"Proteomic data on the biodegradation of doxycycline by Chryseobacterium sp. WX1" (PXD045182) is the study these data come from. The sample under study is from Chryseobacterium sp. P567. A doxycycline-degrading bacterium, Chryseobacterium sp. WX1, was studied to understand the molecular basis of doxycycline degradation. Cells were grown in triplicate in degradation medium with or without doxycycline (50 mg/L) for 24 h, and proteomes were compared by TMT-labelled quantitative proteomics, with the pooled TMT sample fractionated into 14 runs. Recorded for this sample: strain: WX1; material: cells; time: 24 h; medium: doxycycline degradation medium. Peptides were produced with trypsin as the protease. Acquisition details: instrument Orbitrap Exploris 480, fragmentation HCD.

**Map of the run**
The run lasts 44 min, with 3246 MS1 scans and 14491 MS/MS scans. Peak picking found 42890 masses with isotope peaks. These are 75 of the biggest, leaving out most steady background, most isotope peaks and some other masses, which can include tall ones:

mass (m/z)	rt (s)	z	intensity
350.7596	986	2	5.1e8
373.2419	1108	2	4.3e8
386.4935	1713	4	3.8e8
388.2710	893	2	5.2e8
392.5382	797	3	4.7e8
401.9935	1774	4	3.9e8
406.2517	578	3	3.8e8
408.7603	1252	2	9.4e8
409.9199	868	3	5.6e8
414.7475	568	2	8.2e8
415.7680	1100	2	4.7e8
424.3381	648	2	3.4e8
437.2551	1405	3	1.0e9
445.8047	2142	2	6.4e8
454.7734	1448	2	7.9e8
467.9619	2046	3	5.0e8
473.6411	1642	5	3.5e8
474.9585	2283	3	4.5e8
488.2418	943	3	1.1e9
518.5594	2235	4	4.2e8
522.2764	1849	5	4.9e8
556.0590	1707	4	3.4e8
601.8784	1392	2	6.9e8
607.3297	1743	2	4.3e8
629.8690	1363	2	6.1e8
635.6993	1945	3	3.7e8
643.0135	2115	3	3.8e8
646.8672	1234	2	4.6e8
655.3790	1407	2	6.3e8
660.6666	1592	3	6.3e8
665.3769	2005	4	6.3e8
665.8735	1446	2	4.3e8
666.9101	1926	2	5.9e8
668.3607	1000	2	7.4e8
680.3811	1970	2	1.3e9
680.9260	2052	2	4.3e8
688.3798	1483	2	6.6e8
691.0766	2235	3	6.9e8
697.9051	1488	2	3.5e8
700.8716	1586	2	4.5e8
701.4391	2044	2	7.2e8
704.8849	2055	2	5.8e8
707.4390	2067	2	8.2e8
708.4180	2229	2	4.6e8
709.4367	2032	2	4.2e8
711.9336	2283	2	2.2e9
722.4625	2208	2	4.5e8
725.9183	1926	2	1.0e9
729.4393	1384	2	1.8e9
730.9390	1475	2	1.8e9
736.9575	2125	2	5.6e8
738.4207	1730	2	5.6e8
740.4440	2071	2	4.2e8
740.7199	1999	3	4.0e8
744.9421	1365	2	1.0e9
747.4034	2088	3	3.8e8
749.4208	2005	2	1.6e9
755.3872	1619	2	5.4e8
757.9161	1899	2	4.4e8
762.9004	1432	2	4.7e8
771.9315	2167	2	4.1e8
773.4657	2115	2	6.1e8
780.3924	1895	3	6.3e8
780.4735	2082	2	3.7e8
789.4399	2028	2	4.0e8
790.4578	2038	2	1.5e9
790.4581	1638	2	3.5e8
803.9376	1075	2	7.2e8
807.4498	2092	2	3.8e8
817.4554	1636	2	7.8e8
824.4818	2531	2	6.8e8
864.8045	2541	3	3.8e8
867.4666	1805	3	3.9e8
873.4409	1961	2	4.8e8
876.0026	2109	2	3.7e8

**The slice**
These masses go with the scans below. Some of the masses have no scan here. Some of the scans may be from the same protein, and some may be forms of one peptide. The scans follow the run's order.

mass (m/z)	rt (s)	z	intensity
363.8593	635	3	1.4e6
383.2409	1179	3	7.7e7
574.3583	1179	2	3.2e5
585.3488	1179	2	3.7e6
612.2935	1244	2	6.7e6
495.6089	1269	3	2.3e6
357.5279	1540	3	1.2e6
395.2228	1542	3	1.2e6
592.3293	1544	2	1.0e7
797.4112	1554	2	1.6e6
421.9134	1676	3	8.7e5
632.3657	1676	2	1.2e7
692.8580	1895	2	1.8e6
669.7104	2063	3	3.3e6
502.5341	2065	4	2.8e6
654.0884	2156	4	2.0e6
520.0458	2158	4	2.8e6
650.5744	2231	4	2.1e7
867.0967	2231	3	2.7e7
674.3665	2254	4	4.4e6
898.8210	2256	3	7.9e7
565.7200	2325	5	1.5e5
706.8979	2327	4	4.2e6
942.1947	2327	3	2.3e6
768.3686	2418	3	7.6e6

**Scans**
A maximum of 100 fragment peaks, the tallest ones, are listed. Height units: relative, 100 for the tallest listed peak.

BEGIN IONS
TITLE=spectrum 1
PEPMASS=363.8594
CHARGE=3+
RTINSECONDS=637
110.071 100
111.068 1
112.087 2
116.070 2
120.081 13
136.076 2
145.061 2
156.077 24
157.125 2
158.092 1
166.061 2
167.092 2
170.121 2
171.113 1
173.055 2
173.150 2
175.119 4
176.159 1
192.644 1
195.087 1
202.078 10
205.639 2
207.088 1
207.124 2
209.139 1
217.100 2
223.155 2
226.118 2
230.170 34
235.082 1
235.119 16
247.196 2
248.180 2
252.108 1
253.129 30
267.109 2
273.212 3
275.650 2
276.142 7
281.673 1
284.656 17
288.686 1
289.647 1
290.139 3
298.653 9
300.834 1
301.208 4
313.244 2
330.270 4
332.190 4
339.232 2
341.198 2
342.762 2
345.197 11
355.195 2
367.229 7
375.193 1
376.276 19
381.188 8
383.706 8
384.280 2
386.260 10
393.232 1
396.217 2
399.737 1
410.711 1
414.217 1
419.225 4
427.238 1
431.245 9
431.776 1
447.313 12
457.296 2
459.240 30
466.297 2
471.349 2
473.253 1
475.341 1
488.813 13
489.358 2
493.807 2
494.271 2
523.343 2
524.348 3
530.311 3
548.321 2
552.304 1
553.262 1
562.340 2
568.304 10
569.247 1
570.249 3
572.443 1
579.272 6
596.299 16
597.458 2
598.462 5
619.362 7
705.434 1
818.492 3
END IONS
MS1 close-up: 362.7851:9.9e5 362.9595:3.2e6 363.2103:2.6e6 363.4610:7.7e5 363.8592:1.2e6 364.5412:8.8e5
Top hit: [TMT6plex]-DNHIGAPH
Confidence: 99%
Ion assignments:
H immonium	110.071
y1	156.077
int. IG	171.113
int. GAP	226.118
cleaved tag	230.170
y2-H2O	235.119
int. NH	252.108
y2	253.129
b3-H2O 2+	289.647
b3-NH3 2+	290.139
b3 2+	298.653
b1	345.197
b4 2+	355.195
b5-NH3 2+	375.193
y4	381.188
b5 2+	383.706
b6-NH3 2+	410.711
b6 2+	419.225
a2	431.245
b2	459.240
y5	494.271
a3	568.304
b3-NH3	579.272
b3	596.299

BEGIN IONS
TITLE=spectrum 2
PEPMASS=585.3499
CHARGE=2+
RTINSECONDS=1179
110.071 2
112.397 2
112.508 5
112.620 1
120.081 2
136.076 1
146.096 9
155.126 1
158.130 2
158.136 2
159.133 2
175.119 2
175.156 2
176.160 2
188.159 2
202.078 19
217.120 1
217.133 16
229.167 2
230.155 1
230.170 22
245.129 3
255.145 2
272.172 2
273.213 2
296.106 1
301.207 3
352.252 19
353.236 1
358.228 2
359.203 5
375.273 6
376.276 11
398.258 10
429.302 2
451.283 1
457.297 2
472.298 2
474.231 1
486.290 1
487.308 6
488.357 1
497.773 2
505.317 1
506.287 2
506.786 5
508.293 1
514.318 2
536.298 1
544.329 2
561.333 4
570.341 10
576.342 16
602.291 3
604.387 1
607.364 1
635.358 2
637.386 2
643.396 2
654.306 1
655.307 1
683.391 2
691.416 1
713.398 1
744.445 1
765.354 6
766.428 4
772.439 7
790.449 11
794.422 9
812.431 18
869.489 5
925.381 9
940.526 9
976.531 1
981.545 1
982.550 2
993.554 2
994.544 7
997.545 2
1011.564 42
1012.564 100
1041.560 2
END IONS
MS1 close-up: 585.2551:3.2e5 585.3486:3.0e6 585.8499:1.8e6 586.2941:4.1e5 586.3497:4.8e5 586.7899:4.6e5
Top hit: [TMT6plex]-AGVSVEK[TMT6plex] with a sodium ion in place of a proton (+21.982 Da) (unlocalised)
Confidence: 40%
Ion assignments:
cleaved tag	230.170
a1	273.213
b1	301.207
b2	358.228
y1	376.276
a3	429.302
b3	457.297
b4	544.329
precursor-H2O 2+	576.342
b5	643.396
y4	713.398
a6	766.428
b6	794.422
y6	869.489

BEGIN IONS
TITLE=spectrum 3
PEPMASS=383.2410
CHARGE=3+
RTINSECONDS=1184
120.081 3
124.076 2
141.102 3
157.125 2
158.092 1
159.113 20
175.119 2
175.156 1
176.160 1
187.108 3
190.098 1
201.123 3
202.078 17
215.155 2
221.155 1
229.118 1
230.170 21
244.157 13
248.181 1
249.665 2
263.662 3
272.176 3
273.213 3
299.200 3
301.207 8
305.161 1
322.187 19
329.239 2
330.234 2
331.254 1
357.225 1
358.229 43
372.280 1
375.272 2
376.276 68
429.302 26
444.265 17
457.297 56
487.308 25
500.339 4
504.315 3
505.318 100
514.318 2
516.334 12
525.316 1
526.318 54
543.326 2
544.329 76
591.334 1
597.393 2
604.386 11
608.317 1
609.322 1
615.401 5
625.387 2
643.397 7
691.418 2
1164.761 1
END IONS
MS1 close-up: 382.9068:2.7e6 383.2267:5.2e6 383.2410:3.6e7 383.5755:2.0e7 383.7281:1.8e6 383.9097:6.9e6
Top hit: [TMT6plex]-AGVSVEK[TMT6plex]
Confidence: 99%
Ion assignments:
int. VS-CO	159.113
int. VS	187.108
int. VE-CO	201.123
int. VE	229.118
cleaved tag	230.170
y2-H2O 2+	244.157
a1	273.213
b1	301.207
a2	330.234
b2	358.229
y1	376.276
a3	429.302
b3	457.297
y2-H2O	487.308
y2	505.318
a4	516.334
b4-H2O	526.318
b4	544.329
y3	604.386
a5	615.401
b5-H2O	625.387
b5	643.397
y4	691.418

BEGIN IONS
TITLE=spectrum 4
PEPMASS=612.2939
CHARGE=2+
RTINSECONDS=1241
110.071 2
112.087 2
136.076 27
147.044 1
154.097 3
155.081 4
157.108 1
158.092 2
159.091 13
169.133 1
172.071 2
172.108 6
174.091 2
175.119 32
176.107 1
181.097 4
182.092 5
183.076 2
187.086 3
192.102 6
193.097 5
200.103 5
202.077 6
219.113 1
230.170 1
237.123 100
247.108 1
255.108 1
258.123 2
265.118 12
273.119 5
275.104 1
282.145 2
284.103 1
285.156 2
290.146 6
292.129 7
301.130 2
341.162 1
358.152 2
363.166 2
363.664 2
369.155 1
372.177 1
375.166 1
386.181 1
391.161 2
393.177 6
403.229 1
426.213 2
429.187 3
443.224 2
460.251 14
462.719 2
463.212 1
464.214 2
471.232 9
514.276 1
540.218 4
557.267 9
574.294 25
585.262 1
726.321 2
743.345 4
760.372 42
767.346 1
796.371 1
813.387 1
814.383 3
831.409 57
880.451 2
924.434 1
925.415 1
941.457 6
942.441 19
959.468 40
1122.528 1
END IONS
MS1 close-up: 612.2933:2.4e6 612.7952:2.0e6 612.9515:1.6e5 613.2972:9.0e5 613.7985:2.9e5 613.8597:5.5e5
Top hit: TYQAWNGIDR
Confidence: 99%
Ion assignments:
R-NH3 immonium	112.087
Y immonium	136.076
y1-H2O	157.108
y1-NH3	158.092
W immonium	159.091
int. NG	172.071
int. QA-CO	172.108
y1	175.119
int. QA	200.103
a2	237.123
b2-H2O	247.108
int. AW	258.123
b2	265.118
y2-NH3	273.119
int. NGI	285.156
y2	290.146
int. YQ	292.129
int. WN	301.130
int. WNG	358.152
int. YQA	363.166
y6-NH3 2+	372.177
b3-H2O	375.166
int. QAW	386.181
b3	393.177
y3	403.229
int. AWNG	429.187
y4-NH3	443.224
y4	460.251
b4	464.214
y8-H2O 2+	471.232
y5-NH3	557.267
y5	574.294
y6-NH3	743.345
y6	760.372
y7-NH3	814.383
y7	831.409
y8-H2O	941.457
y8-NH3	942.441
y8	959.468
y9	1122.528

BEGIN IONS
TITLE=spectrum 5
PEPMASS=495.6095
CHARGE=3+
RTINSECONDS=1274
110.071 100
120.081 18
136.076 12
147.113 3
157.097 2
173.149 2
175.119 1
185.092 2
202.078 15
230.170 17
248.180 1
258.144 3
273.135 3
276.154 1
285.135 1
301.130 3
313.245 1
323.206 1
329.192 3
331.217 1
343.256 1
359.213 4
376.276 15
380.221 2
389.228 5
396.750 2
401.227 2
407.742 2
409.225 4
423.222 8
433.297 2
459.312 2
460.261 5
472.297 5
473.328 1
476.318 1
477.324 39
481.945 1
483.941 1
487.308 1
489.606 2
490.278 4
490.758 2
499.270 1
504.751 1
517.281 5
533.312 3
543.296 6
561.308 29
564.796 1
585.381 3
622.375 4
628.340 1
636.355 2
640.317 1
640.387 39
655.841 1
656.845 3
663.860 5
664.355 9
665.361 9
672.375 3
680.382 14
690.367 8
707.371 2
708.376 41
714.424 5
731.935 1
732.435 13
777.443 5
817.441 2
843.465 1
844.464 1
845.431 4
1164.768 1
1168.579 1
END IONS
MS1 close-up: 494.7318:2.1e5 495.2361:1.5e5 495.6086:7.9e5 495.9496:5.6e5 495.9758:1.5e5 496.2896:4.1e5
Top hit: [TMT6plex]-ETTFHYTK[TMT6plex]
Confidence: 99%
Ion assignments:
H immonium	110.071
F immonium	120.081
Y immonium	136.076
cleaved tag	230.170
int. HY-CO	273.135
int. FH	285.135
int. HY	301.130
a1	331.217
b1	359.213
y1	376.276
y4-H2O 2+	380.221
y4 2+	389.228
b5 2+	423.222
y2-H2O	459.312
b2	460.261
y2	477.324
precursor-H2O 3+	489.606
b6 2+	504.751
a3	533.312
b3-H2O	543.296
b3	561.308
y3-H2O	622.375
y3	640.387
a4	680.382
b4-H2O	690.367
b4	708.376
y4	777.443
a5	817.441
b5	845.431

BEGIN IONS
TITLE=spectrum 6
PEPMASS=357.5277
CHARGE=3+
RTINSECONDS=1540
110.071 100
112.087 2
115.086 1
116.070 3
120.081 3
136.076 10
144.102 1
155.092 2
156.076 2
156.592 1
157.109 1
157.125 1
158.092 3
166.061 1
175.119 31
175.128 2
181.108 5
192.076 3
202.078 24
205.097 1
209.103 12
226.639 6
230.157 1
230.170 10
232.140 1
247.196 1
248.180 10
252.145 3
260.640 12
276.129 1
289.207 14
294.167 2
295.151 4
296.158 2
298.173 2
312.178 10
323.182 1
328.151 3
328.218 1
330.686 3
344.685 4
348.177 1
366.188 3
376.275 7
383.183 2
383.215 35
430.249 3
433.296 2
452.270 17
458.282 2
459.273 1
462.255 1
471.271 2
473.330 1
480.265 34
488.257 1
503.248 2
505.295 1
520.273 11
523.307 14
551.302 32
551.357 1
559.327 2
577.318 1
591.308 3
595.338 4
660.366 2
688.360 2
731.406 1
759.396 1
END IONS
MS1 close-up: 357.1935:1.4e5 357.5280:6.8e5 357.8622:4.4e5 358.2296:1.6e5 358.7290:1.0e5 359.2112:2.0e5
Top hit: [TMT6plex]-SYAHAHR
Confidence: 95%
Ion assignments:
H immonium	110.071
R-NH3 immonium	112.087
Y immonium	136.076
y2 2+	156.592
y1-H2O	157.109
y1-NH3	158.092
y1	175.119
int. AH-CO	181.108
int. AH	209.103
cleaved tag	230.170
y4 2+	260.640
a1	289.207
y2-H2O	294.167
y2-NH3	295.151
y5 2+	296.158
y2	312.178
b4 2+	344.685
y3-NH3	366.188
y3	383.215
a2	452.270
b2-H2O	462.255
b2	480.265
y4-NH3	503.248
y4	520.273
a3	523.307
b3	551.302
y5	591.308
a4	660.366
b4	688.360
a5	731.406
b5	759.396

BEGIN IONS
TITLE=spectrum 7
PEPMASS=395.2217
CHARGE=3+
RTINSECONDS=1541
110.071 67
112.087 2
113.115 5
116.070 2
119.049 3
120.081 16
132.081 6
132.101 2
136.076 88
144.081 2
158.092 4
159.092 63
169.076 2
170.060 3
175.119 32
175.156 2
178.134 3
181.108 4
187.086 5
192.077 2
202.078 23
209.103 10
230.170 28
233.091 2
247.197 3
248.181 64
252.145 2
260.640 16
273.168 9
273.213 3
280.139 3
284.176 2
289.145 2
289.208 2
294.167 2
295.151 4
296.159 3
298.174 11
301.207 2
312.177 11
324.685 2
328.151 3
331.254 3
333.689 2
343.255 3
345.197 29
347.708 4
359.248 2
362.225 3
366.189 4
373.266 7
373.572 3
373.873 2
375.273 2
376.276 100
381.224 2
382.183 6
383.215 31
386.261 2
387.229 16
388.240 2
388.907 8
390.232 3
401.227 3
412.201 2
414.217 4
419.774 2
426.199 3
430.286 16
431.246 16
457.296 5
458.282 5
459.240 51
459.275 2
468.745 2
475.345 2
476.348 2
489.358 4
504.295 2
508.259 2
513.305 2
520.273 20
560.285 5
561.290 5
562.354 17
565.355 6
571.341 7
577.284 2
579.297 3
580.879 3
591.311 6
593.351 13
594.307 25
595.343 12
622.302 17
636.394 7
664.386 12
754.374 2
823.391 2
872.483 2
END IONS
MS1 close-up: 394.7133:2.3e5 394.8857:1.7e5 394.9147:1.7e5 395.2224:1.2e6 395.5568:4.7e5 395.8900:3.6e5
Relative to scan 6, this peptide measures about 113.08 Da heavier. The peaks in common include scan 6's y1, y2, y3, y4, y4 2+, y5 and y5 2+. Moved by the same mass, divided by the ion's charge: scan 6's b2 to 593.351 (b3 here), b3 to 664.386 (b4 here), b4 2+ to 401.227 (b5 2+ here), b5 to 872.483 (b6 here).
Top hit: [TMT6plex]-LSYAHAHR
Confidence: 99%
Ion assignments:
H immonium	110.071
R-NH3 immonium	112.087
Y immonium	136.076
y1-NH3	158.092
y1	175.119
cleaved tag	230.170
y4 2+	260.640
int. AHA	280.139
y2-H2O	294.167
y2-NH3	295.151
y5 2+	296.159
y2	312.177
b1	343.255
y3-NH3	366.189
y3	383.215
b5 2+	401.227
y7-H2O 2+	412.201
b2	430.286
y4	520.273
a3	565.355
y5	591.311
b3	593.351
a4	636.394
b4	664.386
y6	754.374
y7-H2O	823.391
b6	872.483

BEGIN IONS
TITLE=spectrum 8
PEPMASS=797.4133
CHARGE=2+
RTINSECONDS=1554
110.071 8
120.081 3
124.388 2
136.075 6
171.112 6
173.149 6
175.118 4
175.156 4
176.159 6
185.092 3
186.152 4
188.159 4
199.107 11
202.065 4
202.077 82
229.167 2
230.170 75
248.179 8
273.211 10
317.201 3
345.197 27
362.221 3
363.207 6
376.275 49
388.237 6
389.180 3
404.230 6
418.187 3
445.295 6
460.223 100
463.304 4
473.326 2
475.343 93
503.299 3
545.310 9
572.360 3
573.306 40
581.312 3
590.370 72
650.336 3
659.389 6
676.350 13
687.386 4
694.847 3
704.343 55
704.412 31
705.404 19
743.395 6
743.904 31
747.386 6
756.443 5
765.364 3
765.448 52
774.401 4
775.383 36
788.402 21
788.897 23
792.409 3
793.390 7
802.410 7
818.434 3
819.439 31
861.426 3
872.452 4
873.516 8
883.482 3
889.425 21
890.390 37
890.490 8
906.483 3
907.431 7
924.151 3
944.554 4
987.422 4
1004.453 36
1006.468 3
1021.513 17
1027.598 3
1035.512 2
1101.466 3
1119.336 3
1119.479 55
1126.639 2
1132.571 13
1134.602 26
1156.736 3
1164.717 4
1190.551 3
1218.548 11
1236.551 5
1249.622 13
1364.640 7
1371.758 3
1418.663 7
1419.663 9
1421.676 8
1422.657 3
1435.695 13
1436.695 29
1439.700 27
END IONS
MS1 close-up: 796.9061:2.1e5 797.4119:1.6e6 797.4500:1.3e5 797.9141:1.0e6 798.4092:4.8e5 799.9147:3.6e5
Top hit: [TMT6plex]-DDLMANN[Deamidated]DVK[TMT6plex]
Confidence: 99%
Ion assignments:
cleaved tag	230.170
a1	317.201
b1	345.197
y1	376.275
b2	460.223
y2	475.343
a3	545.310
y3-H2O	572.360
b3	573.306
y3	590.370
a4	676.350
y4-H2O	687.386
b4	704.343
a5	747.386
b5	775.383
precursor-H2O 2+	788.402
precursor-NH3 2+	788.897
y5-NH3	802.410
y5	819.439
a6	861.426
b6	889.425
b7-NH3	987.422
b7	1004.453
y7	1021.513
b8-H2O	1101.466
b8	1119.479
y8	1134.602
a9	1190.551
b9	1218.548
y9	1249.622

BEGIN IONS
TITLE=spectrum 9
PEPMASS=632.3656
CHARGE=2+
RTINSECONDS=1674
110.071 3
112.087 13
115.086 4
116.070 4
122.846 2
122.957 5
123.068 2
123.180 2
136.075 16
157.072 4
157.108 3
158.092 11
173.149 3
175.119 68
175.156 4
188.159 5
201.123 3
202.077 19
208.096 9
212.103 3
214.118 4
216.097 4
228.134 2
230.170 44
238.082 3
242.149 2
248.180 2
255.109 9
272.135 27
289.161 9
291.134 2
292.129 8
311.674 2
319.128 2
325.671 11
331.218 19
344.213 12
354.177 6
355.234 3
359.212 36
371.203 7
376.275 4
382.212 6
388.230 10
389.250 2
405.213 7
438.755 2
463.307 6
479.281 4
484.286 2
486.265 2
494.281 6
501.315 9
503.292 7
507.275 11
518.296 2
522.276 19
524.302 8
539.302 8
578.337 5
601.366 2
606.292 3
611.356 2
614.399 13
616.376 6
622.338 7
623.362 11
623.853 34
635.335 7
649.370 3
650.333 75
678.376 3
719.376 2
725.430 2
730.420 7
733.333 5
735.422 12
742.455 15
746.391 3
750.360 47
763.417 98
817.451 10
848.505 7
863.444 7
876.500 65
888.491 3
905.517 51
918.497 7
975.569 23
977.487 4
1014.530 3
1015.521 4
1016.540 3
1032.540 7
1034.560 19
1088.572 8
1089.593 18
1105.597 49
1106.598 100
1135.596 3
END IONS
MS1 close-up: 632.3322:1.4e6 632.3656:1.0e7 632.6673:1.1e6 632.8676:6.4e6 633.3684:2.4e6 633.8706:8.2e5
Top hit: [TMT6plex]-EYQLIVNR
Confidence: 99%
Ion assignments:
R-NH3 immonium	112.087
Y immonium	136.075
y1-H2O	157.108
y1-NH3	158.092
y1	175.119
int. VN	214.118
cleaved tag	230.170
int. QL	242.149
y2-NH3	272.135
y2	289.161
int. YQ	292.129
a1	331.218
int. QLI	355.234
b1	359.212
y3-NH3	371.203
y3	388.230
int. YQL	405.213
y4-NH3	484.286
a2	494.281
y4	501.315
int. YQLI	518.296
b2	522.276
y5	614.399
a3	622.338
precursor-H2O 2+	623.362
precursor-NH3 2+	623.853
b3	650.333
y6-NH3	725.430
a4	735.422
y6	742.455
b4-NH3	746.391
b4	763.417
a5	848.505
b5	876.500
y7-NH3	888.491
y7	905.517
b6	975.569

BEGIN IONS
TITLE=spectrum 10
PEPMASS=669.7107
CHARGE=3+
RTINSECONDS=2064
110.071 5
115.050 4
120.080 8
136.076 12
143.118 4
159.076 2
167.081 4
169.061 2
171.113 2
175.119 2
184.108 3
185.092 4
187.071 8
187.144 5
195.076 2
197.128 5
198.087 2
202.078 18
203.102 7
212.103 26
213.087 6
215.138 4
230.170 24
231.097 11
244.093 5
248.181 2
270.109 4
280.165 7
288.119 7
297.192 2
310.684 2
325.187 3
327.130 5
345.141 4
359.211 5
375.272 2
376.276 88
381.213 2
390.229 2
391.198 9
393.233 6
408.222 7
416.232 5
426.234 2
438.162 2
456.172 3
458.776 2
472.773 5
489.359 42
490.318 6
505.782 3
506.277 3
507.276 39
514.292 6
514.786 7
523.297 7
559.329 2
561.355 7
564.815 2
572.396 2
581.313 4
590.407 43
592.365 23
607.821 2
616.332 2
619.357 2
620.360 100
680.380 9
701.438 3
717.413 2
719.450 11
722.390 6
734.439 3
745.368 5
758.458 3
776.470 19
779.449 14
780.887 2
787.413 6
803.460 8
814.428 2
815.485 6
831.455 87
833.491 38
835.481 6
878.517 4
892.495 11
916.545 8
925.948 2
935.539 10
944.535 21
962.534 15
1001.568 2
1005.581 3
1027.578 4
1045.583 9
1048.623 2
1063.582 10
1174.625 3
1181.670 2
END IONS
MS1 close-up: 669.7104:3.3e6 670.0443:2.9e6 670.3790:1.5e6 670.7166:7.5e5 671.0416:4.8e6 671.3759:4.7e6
Top hit: [TMT6plex]-YNLPNITEGGQ[Deamidated]TIK[TMT6plex]
Confidence: 99%
Ion assignments:
int. GG	115.050
Y immonium	136.076
int. EG-CO	159.076
int. EG-H2O	169.061
int. PN-CO	184.108
int. EG	187.071
int. IT-CO	187.144
int. IT-H2O	197.128
int. TE-CO	203.102
int. PN	212.103
int. TE-H2O	213.087
int. IT	215.138
cleaved tag	230.170
int. TE	231.097
int. EGG	244.093
int. TEG-H2O	270.109
int. TEG	288.119
int. NLP	325.187
int. TEGG	345.141
y1	376.276
b1	393.233
int. PNIT	426.234
y2	489.359
b2	507.276
y3-H2O	572.396
y3	590.407
a3	592.365
b3	620.360
y4-H2O	701.438
b4	717.413
y4	719.450
y5-H2O	758.458
y5	776.470
a5	803.460
b5-NH3	814.428
y6-H2O	815.485
b5	831.455
y6	833.491
a6	916.545
b6	944.535
y7	962.534
b7-H2O	1027.578
b7	1045.583
y8	1063.582
b8	1174.625

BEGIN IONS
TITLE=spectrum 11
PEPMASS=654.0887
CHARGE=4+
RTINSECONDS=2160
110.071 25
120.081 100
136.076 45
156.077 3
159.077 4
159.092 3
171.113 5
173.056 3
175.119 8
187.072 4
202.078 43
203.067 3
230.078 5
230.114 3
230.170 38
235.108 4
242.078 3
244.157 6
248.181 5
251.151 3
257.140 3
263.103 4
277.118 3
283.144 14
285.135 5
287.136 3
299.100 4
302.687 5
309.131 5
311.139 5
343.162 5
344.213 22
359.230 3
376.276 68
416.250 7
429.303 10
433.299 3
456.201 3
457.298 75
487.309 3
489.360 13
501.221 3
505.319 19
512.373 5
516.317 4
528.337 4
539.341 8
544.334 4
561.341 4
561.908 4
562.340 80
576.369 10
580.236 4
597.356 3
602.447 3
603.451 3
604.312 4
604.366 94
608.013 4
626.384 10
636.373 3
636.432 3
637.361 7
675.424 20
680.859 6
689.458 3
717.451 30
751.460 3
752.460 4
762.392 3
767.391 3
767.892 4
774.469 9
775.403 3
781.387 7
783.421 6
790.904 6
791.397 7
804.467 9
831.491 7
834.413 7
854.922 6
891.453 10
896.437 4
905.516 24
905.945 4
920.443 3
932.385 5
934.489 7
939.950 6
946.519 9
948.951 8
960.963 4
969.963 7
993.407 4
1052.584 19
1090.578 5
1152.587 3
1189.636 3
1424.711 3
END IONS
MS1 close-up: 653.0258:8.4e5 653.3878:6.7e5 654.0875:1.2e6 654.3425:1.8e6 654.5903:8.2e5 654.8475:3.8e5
Top hit: [TMT6plex]-NLFLGGDSGYGNHFTEIGEK[TMT6plex]
Confidence: 99%
Ion assignments:
H immonium	110.071
F immonium	120.081
Y immonium	136.076
int. GE-CO	159.077
int. LG	171.113
int. GD	173.056
int. GE	187.072
int. DS	203.067
int. GGD	230.078
cleaved tag	230.170
y2-H2O 2+	244.157
int. HF-CO	257.140
int. HF	285.135
int. GNH	309.131
int. LGGD	343.162
b1	344.213
y1	376.276
a2	429.303
int. GNHF	456.201
b2	457.298
y2-H2O	487.309
y2	505.319
y3-H2O	544.334
y3	562.340
a3	576.369
b3	604.366
y4	675.424
y10 2+	680.859
a4	689.458
b4	717.451
y11 2+	762.392
b5	774.469
b13 2+	781.387
y12 2+	790.904
y5	804.467
b6	831.491
y13 2+	834.413
b14 2+	854.922
b15-H2O 2+	896.437
y6	905.516
y15 2+	920.443
y16-H2O 2+	939.950
b7	946.519
y16 2+	948.951
b16-H2O 2+	960.963
b16 2+	969.963
y7	1052.584
b9	1090.578
y8	1189.636
b12	1424.711

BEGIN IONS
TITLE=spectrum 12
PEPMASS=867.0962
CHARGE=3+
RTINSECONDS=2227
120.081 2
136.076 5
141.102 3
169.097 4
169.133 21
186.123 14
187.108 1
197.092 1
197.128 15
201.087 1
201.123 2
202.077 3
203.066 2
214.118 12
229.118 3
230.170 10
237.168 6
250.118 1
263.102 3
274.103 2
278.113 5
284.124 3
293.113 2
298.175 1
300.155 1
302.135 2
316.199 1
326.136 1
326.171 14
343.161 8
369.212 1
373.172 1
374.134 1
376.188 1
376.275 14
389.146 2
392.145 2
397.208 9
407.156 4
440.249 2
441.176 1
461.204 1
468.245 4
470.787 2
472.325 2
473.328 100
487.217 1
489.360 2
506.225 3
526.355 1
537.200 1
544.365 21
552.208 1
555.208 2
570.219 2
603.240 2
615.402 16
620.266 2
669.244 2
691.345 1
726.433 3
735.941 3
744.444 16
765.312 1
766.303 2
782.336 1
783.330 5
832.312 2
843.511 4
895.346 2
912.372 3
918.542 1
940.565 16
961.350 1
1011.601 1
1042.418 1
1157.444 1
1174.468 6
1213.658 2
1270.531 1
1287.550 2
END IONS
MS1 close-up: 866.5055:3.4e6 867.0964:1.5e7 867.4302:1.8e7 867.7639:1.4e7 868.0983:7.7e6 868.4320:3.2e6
Top hit: NVEYNYEFDIVSDAPVEAAPK[TMT6plex]
Confidence: 99%
Ion assignments:
F immonium	120.081
Y immonium	136.076
int. AP-CO	141.102
int. AP	169.097
int. PV-CO	169.133
a2	186.123
int. VS	187.108
b2-NH3	197.092
int. PV	197.128
int. EA	201.087
int. VE-CO	201.123
int. SD	203.066
b2	214.118
int. VE	229.118
cleaved tag	230.170
y2 2+	237.168
int. YN-CO	250.118
int. FD	263.102
int. SDA	274.103
int. YN	278.113
int. DAP	284.124
int. EY	293.113
int. VEA	300.155
int. VSD	302.135
b3-NH3	326.136
int. PVE	326.171
b3	343.161
int. VSDA	373.172
int. EFD-H2O	374.134
int. FDI	376.188
y1	376.275
int. EYN-H2O	389.146
int. EFD	392.145
int. APVE	397.208
int. EYN	407.156
int. YNY	441.176
int. PVEAA	468.245
y7 2+	470.787
y2	473.328
b4	506.225
y3-H2O	526.355
y3	544.365
int. YEFD	555.208
int. EYNY	570.219
b5-NH3	603.240
y4	615.402
b5	620.266
y5-H2O	726.433
y5	744.444
b6-H2O	765.312
b6-NH3	766.303
b6	783.330
y6	843.511
b7-NH3	895.346
b7	912.372
y7	940.565
y8	1011.601
b8-NH3	1042.418
b9-NH3	1157.444
b9	1174.468
y10	1213.658
b10-NH3	1270.531
b10	1287.550

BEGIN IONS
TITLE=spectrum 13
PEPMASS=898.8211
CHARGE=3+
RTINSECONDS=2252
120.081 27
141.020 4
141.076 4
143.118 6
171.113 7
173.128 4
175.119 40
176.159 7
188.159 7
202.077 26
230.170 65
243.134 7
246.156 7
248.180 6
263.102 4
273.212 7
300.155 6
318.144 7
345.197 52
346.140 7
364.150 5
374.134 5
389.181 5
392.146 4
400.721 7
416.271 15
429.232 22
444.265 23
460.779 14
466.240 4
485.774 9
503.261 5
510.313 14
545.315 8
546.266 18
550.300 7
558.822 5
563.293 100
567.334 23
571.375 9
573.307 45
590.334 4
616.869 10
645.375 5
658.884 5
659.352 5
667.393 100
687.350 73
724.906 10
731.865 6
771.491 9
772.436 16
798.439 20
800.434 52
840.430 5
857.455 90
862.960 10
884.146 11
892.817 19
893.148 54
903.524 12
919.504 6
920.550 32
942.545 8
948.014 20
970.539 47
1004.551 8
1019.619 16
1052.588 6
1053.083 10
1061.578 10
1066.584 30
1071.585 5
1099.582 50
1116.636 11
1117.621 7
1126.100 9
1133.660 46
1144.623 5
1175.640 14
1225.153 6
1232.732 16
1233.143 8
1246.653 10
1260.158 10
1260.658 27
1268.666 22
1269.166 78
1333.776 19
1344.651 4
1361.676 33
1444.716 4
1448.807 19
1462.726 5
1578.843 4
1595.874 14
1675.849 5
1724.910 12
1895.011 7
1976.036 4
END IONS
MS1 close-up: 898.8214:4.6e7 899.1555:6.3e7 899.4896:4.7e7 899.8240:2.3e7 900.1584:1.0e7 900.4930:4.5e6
Top hit: [TMT6plex]-DVENLGLEFDTVNVK[TMT6plex]PGYAR
Confidence: 99%
Ion assignments:
F immonium	120.081
int. LG-CO	143.118
int. LG	171.113
y1	175.119
cleaved tag	230.170
int. LE	243.134
y2	246.156
int. FD	263.102
int. GLE	300.155
int. PGY	318.144
b1	345.197
int. FDT-H2O	346.140
int. FDT	364.150
int. EFD-H2O	374.134
int. PGYA	389.181
int. EFD	392.146
a2	416.271
b2	444.265
y6 2+	460.779
y4	466.240
y7 2+	510.313
a3	545.315
y5-NH3	546.266
y8-NH3 2+	558.822
y5	563.293
y8 2+	567.334
int. NVK[TMT6plex]	571.375
b3	573.307
y9 2+	616.869
y10-NH3 2+	658.884
a4	659.352
y10 2+	667.393
b4	687.350
y11 2+	724.906
a5	772.436
y12 2+	798.439
b5	800.434
b6-NH3	840.430
b6	857.455
y13 2+	862.960
precursor-H2O 3+	892.817
precursor-NH3 3+	893.148
y6-NH3	903.524
y14 2+	919.504
y6	920.550
a7	942.545
y15 2+	948.014
b7	970.539
y16 2+	1004.551
y7	1019.619
y17 2+	1061.578
b15 2+	1066.584
a8	1071.585
b8	1099.582
y8-NH3	1116.636
y18 2+	1126.100
y8	1133.660
y19 2+	1175.640
b18 2+	1225.153
y9	1232.732
b9	1246.653
y10	1333.776
b10-NH3	1344.651
b10	1361.676
b11-H2O	1444.716
y11	1448.807
b11	1462.726
y12-NH3	1578.843
y12	1595.874
b13	1675.849
y13	1724.910
y15	1895.011

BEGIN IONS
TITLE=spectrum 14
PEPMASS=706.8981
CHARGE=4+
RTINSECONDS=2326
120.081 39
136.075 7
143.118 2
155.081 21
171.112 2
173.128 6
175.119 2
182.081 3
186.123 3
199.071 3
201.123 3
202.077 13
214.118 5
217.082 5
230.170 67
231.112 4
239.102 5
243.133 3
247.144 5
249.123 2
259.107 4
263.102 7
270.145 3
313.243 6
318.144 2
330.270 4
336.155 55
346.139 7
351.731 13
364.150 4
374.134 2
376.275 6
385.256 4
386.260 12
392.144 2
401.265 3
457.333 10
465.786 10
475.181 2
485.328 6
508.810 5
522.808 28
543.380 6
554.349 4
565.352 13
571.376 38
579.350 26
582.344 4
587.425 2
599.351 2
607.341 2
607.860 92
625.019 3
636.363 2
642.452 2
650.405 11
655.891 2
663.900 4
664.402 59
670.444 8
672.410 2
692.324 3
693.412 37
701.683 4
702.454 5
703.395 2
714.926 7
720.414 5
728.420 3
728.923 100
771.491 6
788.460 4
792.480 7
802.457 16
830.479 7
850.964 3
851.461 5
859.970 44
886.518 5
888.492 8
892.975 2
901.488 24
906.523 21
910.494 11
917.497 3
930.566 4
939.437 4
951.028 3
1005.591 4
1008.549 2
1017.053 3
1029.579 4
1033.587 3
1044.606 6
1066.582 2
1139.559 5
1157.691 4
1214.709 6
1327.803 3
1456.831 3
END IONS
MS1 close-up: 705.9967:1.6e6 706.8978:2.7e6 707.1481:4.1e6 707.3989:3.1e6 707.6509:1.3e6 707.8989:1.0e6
Top hit: [TMT6plex]-K[TMT6plex]DVENLGLEFDTVNVK[TMT6plex]PGY
Confidence: 99%
Ion assignments:
F immonium	120.081
Y immonium	136.075
int. LG-CO	143.118
int. PG	155.081
int. LG	171.112
int. TV-CO	173.128
y1	182.081
int. VN-CO	186.123
int. DT-H2O	199.071
int. TV	201.123
int. VN	214.118
int. DT	217.082
cleaved tag	230.170
y2	239.102
int. LE	243.133
int. FD	263.102
y3-H2O	318.144
y3	336.155
int. FDT-H2O	346.139
b2 2+	351.731
int. FDT	364.150
int. EFD-H2O	374.134
int. EFD	392.144
b3 2+	401.265
int. VK[TMT6plex]	457.333
b4 2+	465.786
b5 2+	522.808
int. NVK[TMT6plex]	571.376
b6 2+	579.350
b1	587.425
b7-NH3 2+	599.351
b7 2+	607.860
b8-NH3 2+	655.891
b8 2+	664.402
int. VNVK[TMT6plex]	670.444
y4	693.412
b2	702.454
b9-NH3 2+	720.414
b9 2+	728.923
y5	792.480
b10 2+	802.457
b16 3+	830.479
b11-H2O 2+	850.964
b11-NH3 2+	851.461
b11 2+	859.970
b12-H2O 2+	901.488
y6	906.523
b12 2+	910.494
b4	930.566
b13-H2O 2+	951.028
y7	1005.591
b14 2+	1017.053
b5	1044.606
b15 2+	1066.582
b6	1157.691
b7	1214.709
b8	1327.803
b9	1456.831

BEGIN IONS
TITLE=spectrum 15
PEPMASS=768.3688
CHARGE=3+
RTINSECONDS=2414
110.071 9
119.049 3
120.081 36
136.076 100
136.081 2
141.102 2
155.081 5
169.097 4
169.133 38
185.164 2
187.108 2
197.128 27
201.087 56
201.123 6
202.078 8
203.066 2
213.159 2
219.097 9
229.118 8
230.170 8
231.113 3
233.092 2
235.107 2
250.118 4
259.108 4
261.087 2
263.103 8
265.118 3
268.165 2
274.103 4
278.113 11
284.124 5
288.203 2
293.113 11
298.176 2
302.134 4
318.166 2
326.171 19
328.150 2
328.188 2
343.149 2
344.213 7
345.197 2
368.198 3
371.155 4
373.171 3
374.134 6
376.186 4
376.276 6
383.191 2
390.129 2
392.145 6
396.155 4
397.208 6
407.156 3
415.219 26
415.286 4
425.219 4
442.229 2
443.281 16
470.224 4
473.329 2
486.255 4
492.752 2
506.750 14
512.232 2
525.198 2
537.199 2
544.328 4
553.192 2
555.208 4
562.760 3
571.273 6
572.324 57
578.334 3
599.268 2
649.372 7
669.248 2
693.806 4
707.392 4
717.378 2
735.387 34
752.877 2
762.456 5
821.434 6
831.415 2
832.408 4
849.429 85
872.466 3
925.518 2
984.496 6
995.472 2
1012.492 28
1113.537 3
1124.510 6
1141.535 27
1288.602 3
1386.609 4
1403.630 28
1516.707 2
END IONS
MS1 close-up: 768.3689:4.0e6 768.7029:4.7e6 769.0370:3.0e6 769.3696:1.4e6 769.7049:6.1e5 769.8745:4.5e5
Top hit: [TMT6plex]-NVEYNYEFDIVSDAPVEA
Confidence: 99%
Ion assignments:
F immonium	120.081
Y immonium	136.076
int. AP-CO	141.102
int. AP	169.097
int. PV-CO	169.133
int. IV-CO	185.164
int. VS	187.108
int. PV	197.128
y2-H2O	201.087
int. VE-CO	201.123
int. SD	203.066
int. IV	213.159
y2	219.097
int. VE	229.118
cleaved tag	230.170
int. FD-CO	235.107
int. YN-CO	250.118
int. FD	263.103
int. EY-CO	265.118
int. APV	268.165
int. SDA	274.103
int. YN	278.113
int. DAP	284.124
int. EY	293.113
int. VSD	302.134
y3	318.166
int. PVE	326.171
int. DIV	328.188
b1	344.213
int. SDAP	371.155
int. VSDA	373.171
int. EFD-H2O	374.134
int. FDI	376.186
int. DAPV	383.191
int. EFD	392.145
y4-H2O	397.208
int. EYN	407.156
y4	415.219
a2	415.286
b2	443.281
y5	486.255
a3	544.328
int. YEFD	555.208
b3	572.324
a4	707.392
b4-H2O	717.378
b4	735.387
a5	821.434
b5-H2O	831.415
b5-NH3	832.408
b5	849.429
a6	984.496
b6-NH3	995.472
b6	1012.492
a7	1113.537
b7-NH3	1124.510
b7	1141.535
b8	1288.602
b9-NH3	1386.609
b9	1403.630
b10	1516.707

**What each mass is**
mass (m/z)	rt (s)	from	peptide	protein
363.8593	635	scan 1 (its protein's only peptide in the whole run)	[TMT6plex]-DNHIGAPH	Carboxylesterase/lipase family protein (A0A411DIH2) (rests on one peptide)
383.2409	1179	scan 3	[TMT6plex]-AGVSVEK[TMT6plex]	rplI
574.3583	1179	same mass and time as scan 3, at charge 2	[TMT6plex]-AGVSVEK[TMT6plex]	rplI
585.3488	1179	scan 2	[TMT6plex]-AGVSVEK[TMT6plex] and a sodium ion in place of a proton (+21.982 Da), position not fixed by the fragments (only a guess)	rplI, if the peptide is right
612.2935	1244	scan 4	TYQAWNGIDR	TonB-dependent receptor (A0A411DNY0)
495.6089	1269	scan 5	[TMT6plex]-ETTFHYTK[TMT6plex]	TonB-dependent receptor (A0A411DNY0)
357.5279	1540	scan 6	[TMT6plex]-SYAHAHR	TonB-dependent receptor (A0A411DNY0)
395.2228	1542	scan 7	[TMT6plex]-LSYAHAHR	TonB-dependent receptor (A0A411DNY0)
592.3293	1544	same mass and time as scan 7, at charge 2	[TMT6plex]-LSYAHAHR	TonB-dependent receptor (A0A411DNY0)
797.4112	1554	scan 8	[TMT6plex]-DDLMANN[Deamidated]DVK[TMT6plex]	TonB-dependent receptor (A0A411DNY0)
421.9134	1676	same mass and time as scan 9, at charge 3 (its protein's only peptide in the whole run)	[TMT6plex]-EYQLIVNR	tilS (rests on one peptide)
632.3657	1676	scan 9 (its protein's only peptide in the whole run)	[TMT6plex]-EYQLIVNR	tilS (rests on one peptide)
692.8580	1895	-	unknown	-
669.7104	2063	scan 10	[TMT6plex]-YNLPNITEGGQ[Deamidated]TIK[TMT6plex]	TonB-dependent receptor (A0A411DNY0)
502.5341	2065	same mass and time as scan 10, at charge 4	[TMT6plex]-YNLPNITEGGQ[Deamidated]TIK[TMT6plex]	TonB-dependent receptor (A0A411DNY0)
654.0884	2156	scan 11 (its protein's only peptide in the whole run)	[TMT6plex]-NLFLGGDSGYGNHFTEIGEK[TMT6plex]	MBL fold metallo-hydrolase (A0A411DPN9) (rests on one peptide)
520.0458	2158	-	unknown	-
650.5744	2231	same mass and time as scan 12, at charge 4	NVEYNYEFDIVSDAPVEAAPK[TMT6plex]	rplI
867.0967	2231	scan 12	NVEYNYEFDIVSDAPVEAAPK[TMT6plex]	rplI
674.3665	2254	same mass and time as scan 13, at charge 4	[TMT6plex]-DVENLGLEFDTVNVK[TMT6plex]PGYAR	rplI
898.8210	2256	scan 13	[TMT6plex]-DVENLGLEFDTVNVK[TMT6plex]PGYAR	rplI
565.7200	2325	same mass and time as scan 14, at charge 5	[TMT6plex]-K[TMT6plex]DVENLGLEFDTVNVK[TMT6plex]PGY	rplI
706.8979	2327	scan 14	[TMT6plex]-K[TMT6plex]DVENLGLEFDTVNVK[TMT6plex]PGY	rplI
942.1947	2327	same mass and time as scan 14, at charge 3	[TMT6plex]-K[TMT6plex]DVENLGLEFDTVNVK[TMT6plex]PGY	rplI
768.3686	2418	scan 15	[TMT6plex]-NVEYNYEFDIVSDAPVEA	rplI

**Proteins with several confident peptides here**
- Scans 3, 12, 13, 14 and 15: 5 peptides of Large ribosomal subunit protein bL9 (rplI, A0A411DL22, Chryseobacterium indologenes). These scans cover residues 7-27, 105-111 and 136-156 of its 165 residues. Scan 2 may belong here too.
- Scans 4, 5, 6, 7, 8 and 10: 6 peptides of TonB-dependent receptor (EU348_13120, A0A411DNY0, Chryseobacterium indologenes). These scans cover residues 238-247, 301-308, 325-338, 473-480 and 485-494 of its 705 residues.